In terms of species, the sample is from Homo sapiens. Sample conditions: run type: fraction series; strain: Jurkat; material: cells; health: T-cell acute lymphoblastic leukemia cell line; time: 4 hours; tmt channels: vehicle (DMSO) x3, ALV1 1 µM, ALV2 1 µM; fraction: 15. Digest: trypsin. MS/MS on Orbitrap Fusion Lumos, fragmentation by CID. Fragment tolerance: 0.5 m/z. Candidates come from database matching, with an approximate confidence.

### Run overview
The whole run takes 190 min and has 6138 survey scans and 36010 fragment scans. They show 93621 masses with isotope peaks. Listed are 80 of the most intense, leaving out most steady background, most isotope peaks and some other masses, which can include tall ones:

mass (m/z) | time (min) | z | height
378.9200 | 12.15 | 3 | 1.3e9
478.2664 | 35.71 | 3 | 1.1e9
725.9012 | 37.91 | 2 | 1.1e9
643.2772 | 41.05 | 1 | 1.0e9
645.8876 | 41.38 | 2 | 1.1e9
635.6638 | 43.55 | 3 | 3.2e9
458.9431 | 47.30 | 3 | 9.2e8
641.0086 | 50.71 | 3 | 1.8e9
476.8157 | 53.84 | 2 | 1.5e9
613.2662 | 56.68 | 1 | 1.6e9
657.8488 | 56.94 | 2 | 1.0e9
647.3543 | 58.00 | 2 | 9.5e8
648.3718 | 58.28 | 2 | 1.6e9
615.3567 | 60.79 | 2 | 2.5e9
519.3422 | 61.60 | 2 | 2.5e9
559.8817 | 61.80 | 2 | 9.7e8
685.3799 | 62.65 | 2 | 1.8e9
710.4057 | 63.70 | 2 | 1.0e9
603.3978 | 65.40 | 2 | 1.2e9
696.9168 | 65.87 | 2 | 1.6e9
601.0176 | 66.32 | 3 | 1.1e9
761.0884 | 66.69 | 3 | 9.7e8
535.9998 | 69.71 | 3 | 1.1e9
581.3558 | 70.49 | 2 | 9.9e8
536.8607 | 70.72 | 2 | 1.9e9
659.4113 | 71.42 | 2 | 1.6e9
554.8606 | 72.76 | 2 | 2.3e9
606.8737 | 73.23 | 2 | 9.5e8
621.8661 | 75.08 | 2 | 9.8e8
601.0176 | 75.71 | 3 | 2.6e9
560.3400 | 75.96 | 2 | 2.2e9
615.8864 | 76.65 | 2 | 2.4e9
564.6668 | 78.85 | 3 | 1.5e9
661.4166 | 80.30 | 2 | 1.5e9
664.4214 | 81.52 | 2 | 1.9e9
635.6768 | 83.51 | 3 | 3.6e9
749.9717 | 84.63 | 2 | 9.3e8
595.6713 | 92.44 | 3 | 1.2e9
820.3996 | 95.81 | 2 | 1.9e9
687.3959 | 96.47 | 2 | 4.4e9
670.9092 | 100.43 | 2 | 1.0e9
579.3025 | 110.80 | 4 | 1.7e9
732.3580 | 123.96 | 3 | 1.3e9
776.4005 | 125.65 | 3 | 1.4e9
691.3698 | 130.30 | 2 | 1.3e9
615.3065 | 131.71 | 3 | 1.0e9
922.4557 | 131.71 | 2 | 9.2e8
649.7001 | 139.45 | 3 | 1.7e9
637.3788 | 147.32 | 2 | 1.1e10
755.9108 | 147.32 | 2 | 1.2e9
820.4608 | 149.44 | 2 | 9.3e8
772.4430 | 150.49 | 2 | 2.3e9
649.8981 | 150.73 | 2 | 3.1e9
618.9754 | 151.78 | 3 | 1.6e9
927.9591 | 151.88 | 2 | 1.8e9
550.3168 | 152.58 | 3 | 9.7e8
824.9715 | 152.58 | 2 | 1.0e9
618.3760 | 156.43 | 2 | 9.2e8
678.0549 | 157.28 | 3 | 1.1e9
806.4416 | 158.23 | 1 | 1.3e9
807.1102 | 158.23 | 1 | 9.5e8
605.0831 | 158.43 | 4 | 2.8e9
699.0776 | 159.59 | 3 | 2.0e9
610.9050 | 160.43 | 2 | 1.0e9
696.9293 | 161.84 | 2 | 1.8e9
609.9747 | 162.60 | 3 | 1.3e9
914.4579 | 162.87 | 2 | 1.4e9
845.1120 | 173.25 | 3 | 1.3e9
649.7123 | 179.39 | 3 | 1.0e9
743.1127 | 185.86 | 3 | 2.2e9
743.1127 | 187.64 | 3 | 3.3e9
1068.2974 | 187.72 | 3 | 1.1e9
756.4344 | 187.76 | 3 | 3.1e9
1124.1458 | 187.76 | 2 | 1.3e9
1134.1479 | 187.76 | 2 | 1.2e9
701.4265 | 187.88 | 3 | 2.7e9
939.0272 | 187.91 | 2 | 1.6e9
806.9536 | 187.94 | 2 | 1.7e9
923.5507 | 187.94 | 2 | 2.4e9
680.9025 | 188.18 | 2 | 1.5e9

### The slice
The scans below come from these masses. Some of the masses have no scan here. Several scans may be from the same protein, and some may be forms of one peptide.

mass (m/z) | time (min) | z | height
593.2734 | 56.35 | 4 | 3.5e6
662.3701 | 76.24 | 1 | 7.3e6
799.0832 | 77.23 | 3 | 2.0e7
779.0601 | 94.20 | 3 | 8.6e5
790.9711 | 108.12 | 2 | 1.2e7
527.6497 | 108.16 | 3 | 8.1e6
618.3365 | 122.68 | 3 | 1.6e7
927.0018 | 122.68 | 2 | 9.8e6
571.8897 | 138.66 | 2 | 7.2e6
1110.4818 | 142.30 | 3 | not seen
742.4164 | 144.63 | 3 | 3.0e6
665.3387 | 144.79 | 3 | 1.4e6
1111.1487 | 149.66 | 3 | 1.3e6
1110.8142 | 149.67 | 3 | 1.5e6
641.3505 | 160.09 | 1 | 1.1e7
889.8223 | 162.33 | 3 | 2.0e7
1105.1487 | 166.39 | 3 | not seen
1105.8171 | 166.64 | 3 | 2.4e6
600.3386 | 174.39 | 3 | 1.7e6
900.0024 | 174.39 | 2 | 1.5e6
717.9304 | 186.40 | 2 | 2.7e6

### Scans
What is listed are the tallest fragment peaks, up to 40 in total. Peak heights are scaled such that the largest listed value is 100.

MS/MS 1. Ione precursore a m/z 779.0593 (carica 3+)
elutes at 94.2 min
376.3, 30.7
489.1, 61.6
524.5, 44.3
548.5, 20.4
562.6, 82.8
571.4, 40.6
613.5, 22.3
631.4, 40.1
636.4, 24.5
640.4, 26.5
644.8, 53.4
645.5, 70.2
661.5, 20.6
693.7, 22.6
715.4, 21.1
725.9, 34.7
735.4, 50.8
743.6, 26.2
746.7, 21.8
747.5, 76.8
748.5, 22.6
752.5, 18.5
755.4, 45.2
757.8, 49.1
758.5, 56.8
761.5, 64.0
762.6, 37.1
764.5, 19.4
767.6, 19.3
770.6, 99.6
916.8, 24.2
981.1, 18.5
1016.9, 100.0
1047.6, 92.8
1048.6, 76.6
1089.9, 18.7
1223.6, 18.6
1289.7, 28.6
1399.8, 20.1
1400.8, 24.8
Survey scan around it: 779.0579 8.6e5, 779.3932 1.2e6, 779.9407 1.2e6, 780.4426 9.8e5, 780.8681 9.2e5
Ions assigned: 376.3 is y1, 1047.6 is y7, 524.5 is y7++, 571.4 is b8++, 644.8 is b9++, 693.7 is b10++, 757.8 is b11++, 916.8 is b14++, 1048.6 is y7 isotope
Best hit: [TMT6plex]-D[Dehydrated]DNHSLTFFPESTEQK[TMT6plex] (10%) or [TMT6plex]-DD[Dehydrated]NHSLTFFPESTEQK[TMT6plex] (10%) or [TMT6plex]-DDNHS[Dehydrated]LTFFPESTEQK[TMT6plex] (10%) or [TMT6plex]-DDNHSLT[Dehydrated]FFPESTEQK[TMT6plex] (5%) or other (65%)
The peaks do not settle the modification site.

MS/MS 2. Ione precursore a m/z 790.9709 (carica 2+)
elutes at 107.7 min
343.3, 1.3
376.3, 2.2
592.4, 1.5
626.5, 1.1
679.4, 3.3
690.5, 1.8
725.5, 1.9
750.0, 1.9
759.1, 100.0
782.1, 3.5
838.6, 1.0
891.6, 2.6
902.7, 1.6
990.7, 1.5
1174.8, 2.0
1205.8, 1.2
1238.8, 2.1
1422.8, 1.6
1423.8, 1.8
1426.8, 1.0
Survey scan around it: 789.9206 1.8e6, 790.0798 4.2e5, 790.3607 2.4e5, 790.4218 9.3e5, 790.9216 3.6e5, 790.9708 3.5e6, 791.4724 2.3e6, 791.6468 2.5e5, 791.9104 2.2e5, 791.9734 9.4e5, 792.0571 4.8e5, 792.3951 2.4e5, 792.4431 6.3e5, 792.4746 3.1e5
Ions assigned: 376.3 is y1, 592.4 is y3, 679.4 is y4, 891.6 is y6, 1238.8 is y9, 343.3 is b1, 690.5 is b4, 902.7 is b6, 1205.8 is b9, 782.1 is prec-H2O++
Best hit: [TMT6plex]-LTM[Oxidation]VVLSSEK[TMT6plex] (90%)

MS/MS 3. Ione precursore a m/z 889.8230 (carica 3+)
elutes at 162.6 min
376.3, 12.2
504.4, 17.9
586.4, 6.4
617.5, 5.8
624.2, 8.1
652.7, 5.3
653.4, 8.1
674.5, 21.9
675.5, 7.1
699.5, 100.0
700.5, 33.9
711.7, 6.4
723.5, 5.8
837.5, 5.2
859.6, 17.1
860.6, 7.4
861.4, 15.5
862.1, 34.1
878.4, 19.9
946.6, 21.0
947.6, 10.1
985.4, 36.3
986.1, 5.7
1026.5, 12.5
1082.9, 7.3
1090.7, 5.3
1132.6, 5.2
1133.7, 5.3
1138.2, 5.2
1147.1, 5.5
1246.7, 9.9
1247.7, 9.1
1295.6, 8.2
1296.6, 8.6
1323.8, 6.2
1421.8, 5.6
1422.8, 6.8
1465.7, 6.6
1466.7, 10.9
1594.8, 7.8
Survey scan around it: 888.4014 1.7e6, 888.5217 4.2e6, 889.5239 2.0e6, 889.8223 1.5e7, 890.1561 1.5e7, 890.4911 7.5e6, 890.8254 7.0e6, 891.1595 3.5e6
Ions assigned: 376.3 is y1, 504.4 is y2, 617.5 is y3, 674.5 is y4, 859.6 is y6, 946.6 is y7, 1132.6 is y8, 1246.7 is y9, 624.2 is y9++, 985.4 is y17++, 586.4 is b4, 699.5 is b5, 1421.8 is b13, 711.7 is b13++, 861.4 is b15++, 1026.5 is b19++, 1082.9 is b20++, 675.5 is y4 isotope, 700.5 is b5 isotope, 860.6 is y6 isotope, 947.6 is y7 isotope, 1247.7 is y9 isotope
Best hit: [TMT6plex]-VDAALPPGEGSVVNWSGQGLQK[TMT6plex] (90%)

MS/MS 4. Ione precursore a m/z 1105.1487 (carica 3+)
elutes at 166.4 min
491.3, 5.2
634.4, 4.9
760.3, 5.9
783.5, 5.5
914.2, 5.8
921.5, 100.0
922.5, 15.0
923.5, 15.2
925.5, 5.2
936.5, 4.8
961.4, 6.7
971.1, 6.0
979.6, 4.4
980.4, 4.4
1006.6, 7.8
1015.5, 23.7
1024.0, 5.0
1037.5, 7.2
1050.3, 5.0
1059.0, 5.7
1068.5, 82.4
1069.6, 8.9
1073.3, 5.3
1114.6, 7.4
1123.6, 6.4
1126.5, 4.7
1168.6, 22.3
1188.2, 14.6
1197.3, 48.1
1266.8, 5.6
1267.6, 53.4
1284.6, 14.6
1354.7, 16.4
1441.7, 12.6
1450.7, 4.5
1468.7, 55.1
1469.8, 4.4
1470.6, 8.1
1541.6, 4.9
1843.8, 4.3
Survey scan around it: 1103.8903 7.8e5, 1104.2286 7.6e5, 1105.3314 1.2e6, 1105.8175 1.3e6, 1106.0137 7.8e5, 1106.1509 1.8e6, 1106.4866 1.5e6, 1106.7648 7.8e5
Ions assigned: 921.5 is y8, 1068.5 is y9, 1284.6 is y11, 1470.6 is y13, 923.5 is y16++, 1024.0 is y18++, 936.5 is b7, 1037.5 is b8, 1168.6 is b9, 1267.6 is b10, 1354.7 is b11, 1468.7 is b12, 783.5 is b13++, 1843.8 is b15, 1059.0 is b18++, 1123.6 is b19++, 1197.3 is b20++, 1441.7 is b24++, 1541.6 is b26++, 1450.7 is b12-H2O, 971.1 is b16-H2O++, 1006.6 is b17-H2O++, 1050.3 is b18-H2O++, 1114.6 is b19-H2O++, 1188.2 is b20-H2O++, 1069.6 is y9 isotope, 1469.8 is b12 isotope
Best hit: [TMT6plex]-GSQMSTDTMVSNPMFDASEFPDNYEAGR (90%)

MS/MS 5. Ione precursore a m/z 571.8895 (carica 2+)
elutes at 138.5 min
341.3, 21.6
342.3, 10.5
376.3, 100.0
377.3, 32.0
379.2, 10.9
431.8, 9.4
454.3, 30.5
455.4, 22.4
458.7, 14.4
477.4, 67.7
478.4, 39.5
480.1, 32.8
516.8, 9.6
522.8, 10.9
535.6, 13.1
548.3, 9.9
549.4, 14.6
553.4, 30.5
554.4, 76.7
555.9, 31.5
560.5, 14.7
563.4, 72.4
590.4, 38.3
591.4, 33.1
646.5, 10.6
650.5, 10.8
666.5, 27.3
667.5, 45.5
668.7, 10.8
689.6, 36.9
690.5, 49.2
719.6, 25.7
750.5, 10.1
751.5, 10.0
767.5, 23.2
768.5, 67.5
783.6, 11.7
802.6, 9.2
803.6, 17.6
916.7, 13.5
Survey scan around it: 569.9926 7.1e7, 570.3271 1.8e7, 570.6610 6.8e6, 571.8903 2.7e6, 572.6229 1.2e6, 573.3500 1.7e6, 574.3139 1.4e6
Ions assigned: 376.3 is y1, 477.4 is y2, 590.4 is y3, 689.6 is y4, 802.6 is y5, 341.3 is b3, 454.3 is b4, 553.4 is b5, 666.5 is b6, 767.5 is b7, 750.5 is b7-NH3, 377.3 is y1 isotope
Best hit: NILIVLTK[TMT6plex] (99%)

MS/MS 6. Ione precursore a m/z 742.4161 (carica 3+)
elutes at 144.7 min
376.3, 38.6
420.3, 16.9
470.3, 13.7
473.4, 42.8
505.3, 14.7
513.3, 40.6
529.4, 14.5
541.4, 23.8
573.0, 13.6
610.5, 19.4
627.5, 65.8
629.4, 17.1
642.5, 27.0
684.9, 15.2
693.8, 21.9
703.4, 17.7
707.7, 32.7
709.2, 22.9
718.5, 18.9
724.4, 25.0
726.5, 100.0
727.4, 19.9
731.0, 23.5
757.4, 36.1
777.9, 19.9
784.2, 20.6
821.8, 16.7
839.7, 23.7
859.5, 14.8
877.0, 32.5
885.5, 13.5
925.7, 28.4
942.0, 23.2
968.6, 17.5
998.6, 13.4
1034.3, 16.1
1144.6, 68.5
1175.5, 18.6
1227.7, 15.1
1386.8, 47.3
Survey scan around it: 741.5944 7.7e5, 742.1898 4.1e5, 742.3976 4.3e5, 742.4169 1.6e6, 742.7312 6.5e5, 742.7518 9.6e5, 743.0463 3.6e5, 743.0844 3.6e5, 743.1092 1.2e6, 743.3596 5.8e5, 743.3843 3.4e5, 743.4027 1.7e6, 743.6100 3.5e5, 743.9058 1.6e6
Ions assigned: 376.3 is y1, 513.3 is y2, 627.5 is y3, 726.5 is y4, 839.7 is y5, 420.3 is y5++, 968.6 is y6, 541.4 is y7++, 942.0 is y14++, 529.4 is b2, 642.5 is b3, 757.4 is b4, 885.5 is b5, 1144.6 is b8, 573.0 is b8++, 629.4 is b9++, 1386.8 is b10, 693.8 is b10++, 925.7 is b14++, 610.5 is y3-NH3, 684.9 is b10-H2O++, 727.4 is y4 isotope
Best hit: [TMT6plex]-LWIDQSGDIEIVNHK[TMT6plex] (99%)

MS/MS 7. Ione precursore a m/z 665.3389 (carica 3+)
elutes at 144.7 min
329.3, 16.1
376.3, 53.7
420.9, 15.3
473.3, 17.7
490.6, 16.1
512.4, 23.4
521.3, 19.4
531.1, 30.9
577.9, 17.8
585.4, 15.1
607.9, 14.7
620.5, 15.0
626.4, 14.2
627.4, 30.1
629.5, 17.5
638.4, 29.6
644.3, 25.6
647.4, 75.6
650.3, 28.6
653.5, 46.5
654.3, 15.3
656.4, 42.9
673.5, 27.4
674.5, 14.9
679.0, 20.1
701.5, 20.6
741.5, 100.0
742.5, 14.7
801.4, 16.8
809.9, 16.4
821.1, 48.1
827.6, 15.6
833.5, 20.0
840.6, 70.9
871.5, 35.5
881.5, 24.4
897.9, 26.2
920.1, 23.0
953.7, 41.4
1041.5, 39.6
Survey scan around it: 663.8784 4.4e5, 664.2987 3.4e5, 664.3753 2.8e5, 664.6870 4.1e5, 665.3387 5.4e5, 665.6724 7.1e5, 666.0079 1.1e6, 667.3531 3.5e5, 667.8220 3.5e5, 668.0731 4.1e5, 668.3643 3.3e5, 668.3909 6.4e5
Ions assigned: 638.4 is y5, 881.5 is y7, 1041.5 is y8, 521.3 is y8++, 577.9 is y9++, 627.4 is y10++, 833.5 is y14++, 329.3 is b1, 626.4 is b4, 840.6 is b6, 953.7 is b7, 679.0 is b10++, 821.1 is b12++, 871.5 is b13++, 920.1 is b14++, 473.3 is y4-H2O, 512.4 is y8-H2O++, 741.5 is b5 or y12++
Best hit: [TMT6plex]-VPSIDVLC[Carbamidomethyl]NEFHTPH (99%)

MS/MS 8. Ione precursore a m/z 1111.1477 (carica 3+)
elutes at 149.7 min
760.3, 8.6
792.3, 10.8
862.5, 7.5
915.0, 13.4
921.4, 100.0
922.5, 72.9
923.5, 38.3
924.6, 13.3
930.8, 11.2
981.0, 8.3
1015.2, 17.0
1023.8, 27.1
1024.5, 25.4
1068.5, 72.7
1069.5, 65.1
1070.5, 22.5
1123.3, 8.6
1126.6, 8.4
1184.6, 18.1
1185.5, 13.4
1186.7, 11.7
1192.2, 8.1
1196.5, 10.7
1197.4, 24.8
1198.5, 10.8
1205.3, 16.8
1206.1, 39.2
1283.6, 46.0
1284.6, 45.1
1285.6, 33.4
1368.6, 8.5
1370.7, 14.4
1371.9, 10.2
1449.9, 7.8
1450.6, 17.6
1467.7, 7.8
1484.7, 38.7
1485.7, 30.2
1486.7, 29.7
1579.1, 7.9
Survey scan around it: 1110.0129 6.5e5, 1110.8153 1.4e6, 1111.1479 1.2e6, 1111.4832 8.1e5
Ions assigned: 921.4 is y8, 1068.5 is y9, 1197.4 is y10, 1284.6 is y11, 1184.6 is b9, 1283.6 is b10, 1370.7 is b11, 1484.7 is b12, 930.8 is b15++, 1205.3 is b20++, 1368.6 is b23++, 1449.9 is b24++, 1467.7 is b12-NH3, 1023.8 is b17++ or y18++, 922.5 is y8 isotope, 1185.5 is b9 isotope, 1198.5 is y10 isotope, 1285.6 is y11 isotope, 1371.9 is b11 isotope, 1485.7 is b12 isotope
Best hit: [TMT6plex]-GSQM[Oxidation]STDTMVSNPMFDASEFPDNYEAGR picked at isotope +2 (60%) or [TMT6plex]-GSQMSTDTM[Oxidation]VSNPMFDASEFPDNYEAGR picked at isotope +2 (20%) or [TMT6plex]-GSQMSTDTM[Oxidation]VSN[Deamidated]PMFDASEFPDNYEAGR picked at isotope +1 (10%)

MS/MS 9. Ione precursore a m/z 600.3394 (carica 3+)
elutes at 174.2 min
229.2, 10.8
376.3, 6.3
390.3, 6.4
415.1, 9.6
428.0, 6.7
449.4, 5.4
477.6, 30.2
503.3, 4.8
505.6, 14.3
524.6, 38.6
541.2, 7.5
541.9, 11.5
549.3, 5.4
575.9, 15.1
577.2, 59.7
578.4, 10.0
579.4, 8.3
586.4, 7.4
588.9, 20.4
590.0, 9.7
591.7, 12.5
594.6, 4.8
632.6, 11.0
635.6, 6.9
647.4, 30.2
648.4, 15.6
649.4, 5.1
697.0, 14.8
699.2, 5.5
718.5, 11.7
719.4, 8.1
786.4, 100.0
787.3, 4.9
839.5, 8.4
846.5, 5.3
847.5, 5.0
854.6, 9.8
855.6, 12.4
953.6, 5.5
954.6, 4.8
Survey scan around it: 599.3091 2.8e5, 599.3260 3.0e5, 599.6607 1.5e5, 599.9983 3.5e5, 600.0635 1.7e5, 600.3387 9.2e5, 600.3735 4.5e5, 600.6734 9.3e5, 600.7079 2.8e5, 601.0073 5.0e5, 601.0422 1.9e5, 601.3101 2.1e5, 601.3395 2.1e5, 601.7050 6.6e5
Ions assigned: 390.3 is y3, 503.3 is y4, 647.4 is y6, 718.5 is y7, 846.5 is y8, 854.6 is b5, 953.6 is b6, 477.6 is b6++, 577.2 is b8++, 594.6 is prec-H2O+++, 648.4 is y6 isotope
Best hit: [TMT6plex]-WPLLDVQAGSLQSR (99%)

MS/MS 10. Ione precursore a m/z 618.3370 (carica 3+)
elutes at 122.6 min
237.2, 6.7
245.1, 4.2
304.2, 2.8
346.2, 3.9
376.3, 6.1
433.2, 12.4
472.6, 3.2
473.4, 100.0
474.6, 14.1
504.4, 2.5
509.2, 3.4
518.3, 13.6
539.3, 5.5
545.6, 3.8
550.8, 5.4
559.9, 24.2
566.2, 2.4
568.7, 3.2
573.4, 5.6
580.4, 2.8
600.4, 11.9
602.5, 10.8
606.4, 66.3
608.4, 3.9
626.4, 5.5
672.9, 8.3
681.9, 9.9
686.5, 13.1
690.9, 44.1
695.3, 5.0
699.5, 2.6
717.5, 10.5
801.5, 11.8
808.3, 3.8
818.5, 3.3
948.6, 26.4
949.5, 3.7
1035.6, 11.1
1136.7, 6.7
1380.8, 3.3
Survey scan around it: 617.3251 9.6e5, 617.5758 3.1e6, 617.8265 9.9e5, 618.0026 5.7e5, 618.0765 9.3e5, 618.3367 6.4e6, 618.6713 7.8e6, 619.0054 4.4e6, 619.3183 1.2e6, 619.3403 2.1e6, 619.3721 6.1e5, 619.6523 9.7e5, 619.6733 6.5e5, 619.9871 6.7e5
Ions assigned: 376.3 is y1, 473.4 is y2, 237.2 is y2++, 602.5 is y3, 717.5 is y4, 818.5 is y5, 573.4 is b3, 686.5 is b4, 801.5 is b5, 948.6 is b6, 1035.6 is b7, 1136.7 is b8, 626.4 is b9++, 1380.8 is b10, 690.9 is b10++, 699.5 is y4-H2O, 509.2 is b7-H2O++, 559.9 is b8-H2O++, 681.9 is b10-H2O++, 518.3 is b7++ or y7-NH3++, 949.5 is b6 isotope
Best hit: [TMT6plex]-TEIIDFSTDEPK[TMT6plex] (99%)

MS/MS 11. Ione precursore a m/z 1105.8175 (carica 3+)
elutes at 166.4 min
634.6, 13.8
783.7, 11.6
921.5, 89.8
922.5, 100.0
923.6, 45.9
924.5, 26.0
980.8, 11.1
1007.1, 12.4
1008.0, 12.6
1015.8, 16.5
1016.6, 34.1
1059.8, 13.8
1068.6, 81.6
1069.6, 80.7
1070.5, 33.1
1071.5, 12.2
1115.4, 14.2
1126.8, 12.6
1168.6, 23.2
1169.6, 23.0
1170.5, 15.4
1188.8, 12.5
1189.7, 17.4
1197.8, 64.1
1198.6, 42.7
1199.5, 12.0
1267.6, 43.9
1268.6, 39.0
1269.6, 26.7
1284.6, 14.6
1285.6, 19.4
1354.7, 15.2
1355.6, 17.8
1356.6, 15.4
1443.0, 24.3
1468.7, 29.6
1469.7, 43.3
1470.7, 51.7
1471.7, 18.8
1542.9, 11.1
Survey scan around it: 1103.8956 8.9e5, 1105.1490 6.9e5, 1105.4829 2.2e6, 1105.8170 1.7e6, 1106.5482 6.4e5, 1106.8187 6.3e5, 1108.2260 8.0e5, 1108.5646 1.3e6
Ions assigned: 921.5 is y8, 1068.6 is y9, 1284.6 is y11, 1355.6 is y12, 980.8 is y17++, 1189.7 is y21++, 1168.6 is b9, 1267.6 is b10, 1354.7 is b11, 1468.7 is b12, 783.7 is b13++, 922.5 is b15++, 1015.8 is b17++, 1470.7 is y13 or y26++, 1268.6 is b10 isotope, 1356.6 is y12 isotope
Best hit: [TMT6plex]-GSQMSTDTMVSNPMFDASEFPDNYEAGR picked at isotope +2 (90%)

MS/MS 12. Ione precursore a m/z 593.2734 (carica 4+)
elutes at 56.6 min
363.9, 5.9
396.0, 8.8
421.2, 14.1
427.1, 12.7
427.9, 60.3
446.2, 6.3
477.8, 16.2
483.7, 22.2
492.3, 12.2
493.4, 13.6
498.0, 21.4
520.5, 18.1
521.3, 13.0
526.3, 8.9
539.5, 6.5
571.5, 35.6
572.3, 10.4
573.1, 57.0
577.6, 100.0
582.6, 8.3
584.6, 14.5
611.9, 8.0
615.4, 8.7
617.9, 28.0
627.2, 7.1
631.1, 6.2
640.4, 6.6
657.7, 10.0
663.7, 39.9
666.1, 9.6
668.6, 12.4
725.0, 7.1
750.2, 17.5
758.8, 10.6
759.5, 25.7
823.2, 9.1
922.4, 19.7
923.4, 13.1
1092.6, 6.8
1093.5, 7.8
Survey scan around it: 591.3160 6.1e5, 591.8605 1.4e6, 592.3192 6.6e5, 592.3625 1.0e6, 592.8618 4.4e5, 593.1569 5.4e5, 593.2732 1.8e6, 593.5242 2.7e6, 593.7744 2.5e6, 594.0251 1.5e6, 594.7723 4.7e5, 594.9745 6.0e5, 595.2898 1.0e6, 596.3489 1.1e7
Ions assigned: none made
Best hit: unidentified

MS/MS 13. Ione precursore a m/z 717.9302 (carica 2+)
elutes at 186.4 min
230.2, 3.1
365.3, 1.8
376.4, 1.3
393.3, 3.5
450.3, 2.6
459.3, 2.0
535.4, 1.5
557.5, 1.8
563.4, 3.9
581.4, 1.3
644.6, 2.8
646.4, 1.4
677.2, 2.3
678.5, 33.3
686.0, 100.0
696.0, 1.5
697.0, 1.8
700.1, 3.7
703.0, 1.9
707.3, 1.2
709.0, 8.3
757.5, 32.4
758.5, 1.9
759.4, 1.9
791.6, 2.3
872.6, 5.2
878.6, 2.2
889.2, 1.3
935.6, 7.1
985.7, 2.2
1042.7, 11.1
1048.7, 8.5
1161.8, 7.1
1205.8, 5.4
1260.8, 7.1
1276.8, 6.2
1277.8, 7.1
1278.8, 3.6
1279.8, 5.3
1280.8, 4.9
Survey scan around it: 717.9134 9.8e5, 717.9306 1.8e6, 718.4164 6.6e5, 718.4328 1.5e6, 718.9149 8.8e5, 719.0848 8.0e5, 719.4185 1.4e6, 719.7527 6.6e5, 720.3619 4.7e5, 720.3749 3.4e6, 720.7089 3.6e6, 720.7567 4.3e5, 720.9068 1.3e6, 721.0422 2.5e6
Ions assigned: 644.6 is y6, 757.5 is y7, 872.6 is y8, 985.7 is y9, 1042.7 is y10, 393.3 is b1, 450.3 is b2, 563.4 is b3, 678.5 is b4, 791.6 is b5, 878.6 is b6, 935.6 is b7, 1048.7 is b8, 1161.8 is b9, 1260.8 is b10, 365.3 is a1, 709.0 is prec-H2O++, 758.5 is y7 isotope
Best hit: [TMT6plex]-YGLDLSGLLVR (99%)

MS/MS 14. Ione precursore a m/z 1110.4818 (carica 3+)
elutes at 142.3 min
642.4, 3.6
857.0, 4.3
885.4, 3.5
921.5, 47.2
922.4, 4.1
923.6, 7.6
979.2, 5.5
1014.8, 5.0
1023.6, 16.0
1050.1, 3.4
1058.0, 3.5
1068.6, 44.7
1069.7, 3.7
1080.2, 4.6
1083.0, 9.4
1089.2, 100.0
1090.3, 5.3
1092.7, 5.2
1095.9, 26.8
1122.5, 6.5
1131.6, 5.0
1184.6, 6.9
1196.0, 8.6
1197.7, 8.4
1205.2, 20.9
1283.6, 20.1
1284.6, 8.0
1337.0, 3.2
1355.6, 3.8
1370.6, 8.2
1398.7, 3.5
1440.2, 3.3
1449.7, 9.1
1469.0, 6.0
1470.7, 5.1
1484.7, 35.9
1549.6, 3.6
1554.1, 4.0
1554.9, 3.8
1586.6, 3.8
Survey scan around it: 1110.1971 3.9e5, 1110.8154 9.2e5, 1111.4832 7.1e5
Relative to scan 4, this peptide measures about 16.00 Da heavier. Recurring here: that scan's y8, y9, y13 and y16++. Shifted by that mass, divided by the ion's charge: scan 4's b9 to 1184.6, b10 to 1283.6, b11 to 1370.6, b12 to 1484.7, b19++ to 1131.6.
Ions assigned: 921.5 is y8, 1068.6 is y9, 1197.7 is y10, 1355.6 is y12, 1470.7 is y13, 923.6 is y16++, 1184.6 is b9, 1283.6 is b10, 1370.6 is b11, 1484.7 is b12, 857.0 is b14++, 1023.6 is b17++, 1131.6 is b19++, 1205.2 is b20++, 1449.7 is b24++, 1058.0 is b18-H2O++, 1196.0 is b20-H2O++, 922.4 is y8 isotope, 1069.7 is y9 isotope
Best hit: [TMT6plex]-GSQM[Oxidation]STDTMVSNPMFDASEFPDNYEAGR (65%) or [TMT6plex]-GSQMSTDTM[Oxidation]VSNPMFDASEFPDNYEAGR (20%)
The peaks do not settle the modification site.

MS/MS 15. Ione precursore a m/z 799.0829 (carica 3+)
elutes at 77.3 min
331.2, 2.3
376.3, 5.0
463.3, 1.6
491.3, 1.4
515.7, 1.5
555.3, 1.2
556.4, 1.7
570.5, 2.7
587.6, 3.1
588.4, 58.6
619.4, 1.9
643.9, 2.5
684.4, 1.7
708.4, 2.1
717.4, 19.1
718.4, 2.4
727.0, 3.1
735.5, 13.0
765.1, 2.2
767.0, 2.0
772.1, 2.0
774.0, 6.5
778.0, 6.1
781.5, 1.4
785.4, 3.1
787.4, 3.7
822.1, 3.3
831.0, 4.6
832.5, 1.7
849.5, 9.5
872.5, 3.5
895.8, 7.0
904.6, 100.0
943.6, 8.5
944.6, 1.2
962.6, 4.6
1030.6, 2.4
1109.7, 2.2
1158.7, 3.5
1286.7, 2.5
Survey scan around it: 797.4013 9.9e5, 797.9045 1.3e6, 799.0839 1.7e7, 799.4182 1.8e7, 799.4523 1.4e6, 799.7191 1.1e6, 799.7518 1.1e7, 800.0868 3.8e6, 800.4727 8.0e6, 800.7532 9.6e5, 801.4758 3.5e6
Ions assigned: 376.3 is y1, 491.3 is y2, 588.4 is y3, 735.5 is y4, 849.5 is y5, 962.6 is y6, 1109.7 is y7, 727.0 is y10++, 331.2 is b1, 556.4 is b3, 684.4 is b4, 785.4 is b5, 872.5 is b6, 943.6 is b7, 1030.6 is b8, 1158.7 is b9, 1286.7 is b10, 643.9 is b10++, 774.0 is b12++, 831.0 is b13++, 904.6 is b14++, 570.5 is y3-H2O, 708.4 is b11-H2O++, 765.1 is b12-H2O++, 822.1 is b13-H2O++, 717.4 is b11++ or y4-H2O
Best hit: [TMT6plex]-TPQQTSASQQM[Oxidation]LNFPDK[TMT6plex] (99%)

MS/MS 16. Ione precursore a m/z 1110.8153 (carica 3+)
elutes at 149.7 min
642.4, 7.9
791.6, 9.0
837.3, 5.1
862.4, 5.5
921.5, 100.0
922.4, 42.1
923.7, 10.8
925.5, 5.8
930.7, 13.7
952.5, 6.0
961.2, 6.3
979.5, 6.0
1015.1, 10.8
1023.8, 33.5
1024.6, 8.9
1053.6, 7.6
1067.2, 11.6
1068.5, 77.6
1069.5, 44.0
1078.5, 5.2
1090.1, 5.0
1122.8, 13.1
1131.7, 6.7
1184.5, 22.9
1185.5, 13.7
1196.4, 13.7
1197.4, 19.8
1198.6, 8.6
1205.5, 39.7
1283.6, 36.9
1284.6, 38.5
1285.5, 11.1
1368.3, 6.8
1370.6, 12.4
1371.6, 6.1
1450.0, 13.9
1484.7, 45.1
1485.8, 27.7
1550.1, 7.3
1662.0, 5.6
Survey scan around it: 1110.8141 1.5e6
Ions assigned: 921.5 is y8, 1068.5 is y9, 1197.4 is y10, 1284.6 is y11, 952.5 is b7, 1053.6 is b8, 1184.5 is b9, 1283.6 is b10, 642.4 is b10++, 1370.6 is b11, 1484.7 is b12, 791.6 is b13++, 930.7 is b15++, 1067.2 is b18++, 1131.7 is b19++, 1205.5 is b20++, 1368.3 is b23++, 1450.0 is b24++, 1196.4 is b20-H2O++, 1023.8 is b17++ or y18++, 922.4 is y8 isotope, 1069.5 is y9 isotope, 1185.5 is b9 isotope, 1198.6 is y10 isotope, 1285.5 is y11 isotope, 1371.6 is b11 isotope, 1485.8 is b12 isotope
Best hit: [TMT6plex]-GSQM[Oxidation]STDTMVSNPMFDASEFPDNYEAGR picked at isotope +1 (75%) or [TMT6plex]-GSQM[Oxidation]STDTMVSN[Deamidated]PMFDASEFPDNYEAGR (10%) or other (15%)
Either deamidation, or the instrument picked a heavier isotope.

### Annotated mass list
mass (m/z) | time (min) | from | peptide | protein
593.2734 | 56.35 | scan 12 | unlabelled | -
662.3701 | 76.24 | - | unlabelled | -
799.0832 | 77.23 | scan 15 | [TMT6plex]-TPQQTSASQQM[Oxidation]LNFPDK[TMT6plex] | SMARCC2
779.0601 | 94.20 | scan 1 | [TMT6plex]-D[Dehydrated]DNHSLTFFPESTEQK[TMT6plex] (only a guess) | CEP97, if the peptide is right
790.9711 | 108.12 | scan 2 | [TMT6plex]-LTM[Oxidation]VVLSSEK[TMT6plex] | THOC2
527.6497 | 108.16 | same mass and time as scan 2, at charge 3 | [TMT6plex]-LTM[Oxidation]VVLSSEK[TMT6plex] | THOC2
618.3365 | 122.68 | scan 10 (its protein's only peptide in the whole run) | [TMT6plex]-TEIIDFSTDEPK[TMT6plex] | FAM204A (rests on one peptide)
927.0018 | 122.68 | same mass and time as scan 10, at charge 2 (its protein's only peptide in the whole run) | [TMT6plex]-TEIIDFSTDEPK[TMT6plex] | FAM204A (rests on one peptide)
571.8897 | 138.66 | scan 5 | NILIVLTK[TMT6plex] | THOC2
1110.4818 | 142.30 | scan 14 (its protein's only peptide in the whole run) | [TMT6plex]-GSQM[Oxidation]STDTMVSNPMFDASEFPDNYEAGR (site uncertain) | RALGAPB (rests on one peptide)
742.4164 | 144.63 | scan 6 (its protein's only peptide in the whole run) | [TMT6plex]-LWIDQSGDIEIVNHK[TMT6plex] | OSBP2 (rests on one peptide)
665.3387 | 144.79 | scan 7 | [TMT6plex]-VPSIDVLC[Carbamidomethyl]NEFHTPH | THOC2
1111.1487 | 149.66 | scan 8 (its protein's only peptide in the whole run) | [TMT6plex]-GSQM[Oxidation]STDTMVSNPMFDASEFPDNYEAGR picked at isotope +2 (modification uncertain) | RALGAPB (rests on one peptide)
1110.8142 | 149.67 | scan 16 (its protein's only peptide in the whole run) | [TMT6plex]-GSQM[Oxidation]STDTMVSNPMFDASEFPDNYEAGR picked at isotope +1 (uncertain) | RALGAPB (rests on one peptide)
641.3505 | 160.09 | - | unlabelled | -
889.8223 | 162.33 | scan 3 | [TMT6plex]-VDAALPPGEGSVVNWSGQGLQK[TMT6plex] | CEP97
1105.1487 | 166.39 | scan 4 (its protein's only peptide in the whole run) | [TMT6plex]-GSQMSTDTMVSNPMFDASEFPDNYEAGR | RALGAPB (rests on one peptide)
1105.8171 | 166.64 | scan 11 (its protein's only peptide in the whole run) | [TMT6plex]-GSQMSTDTMVSNPMFDASEFPDNYEAGR picked at isotope +2 | RALGAPB (rests on one peptide)
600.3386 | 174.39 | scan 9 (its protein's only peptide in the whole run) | [TMT6plex]-WPLLDVQAGSLQSR | TCF7L2 (rests on one peptide)
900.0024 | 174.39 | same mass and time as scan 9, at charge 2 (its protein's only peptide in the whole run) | [TMT6plex]-WPLLDVQAGSLQSR | TCF7L2 (rests on one peptide)
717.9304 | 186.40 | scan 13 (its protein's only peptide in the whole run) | [TMT6plex]-YGLDLSGLLVR | RGS12 (rests on one peptide)

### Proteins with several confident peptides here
- Scans 2, 5 and 7: 3 peptides of THO complex subunit 2 (THOC2, Q8NI27). These scans cover residues 313-322, 797-811 and 1122-1129 of its 1593 residues.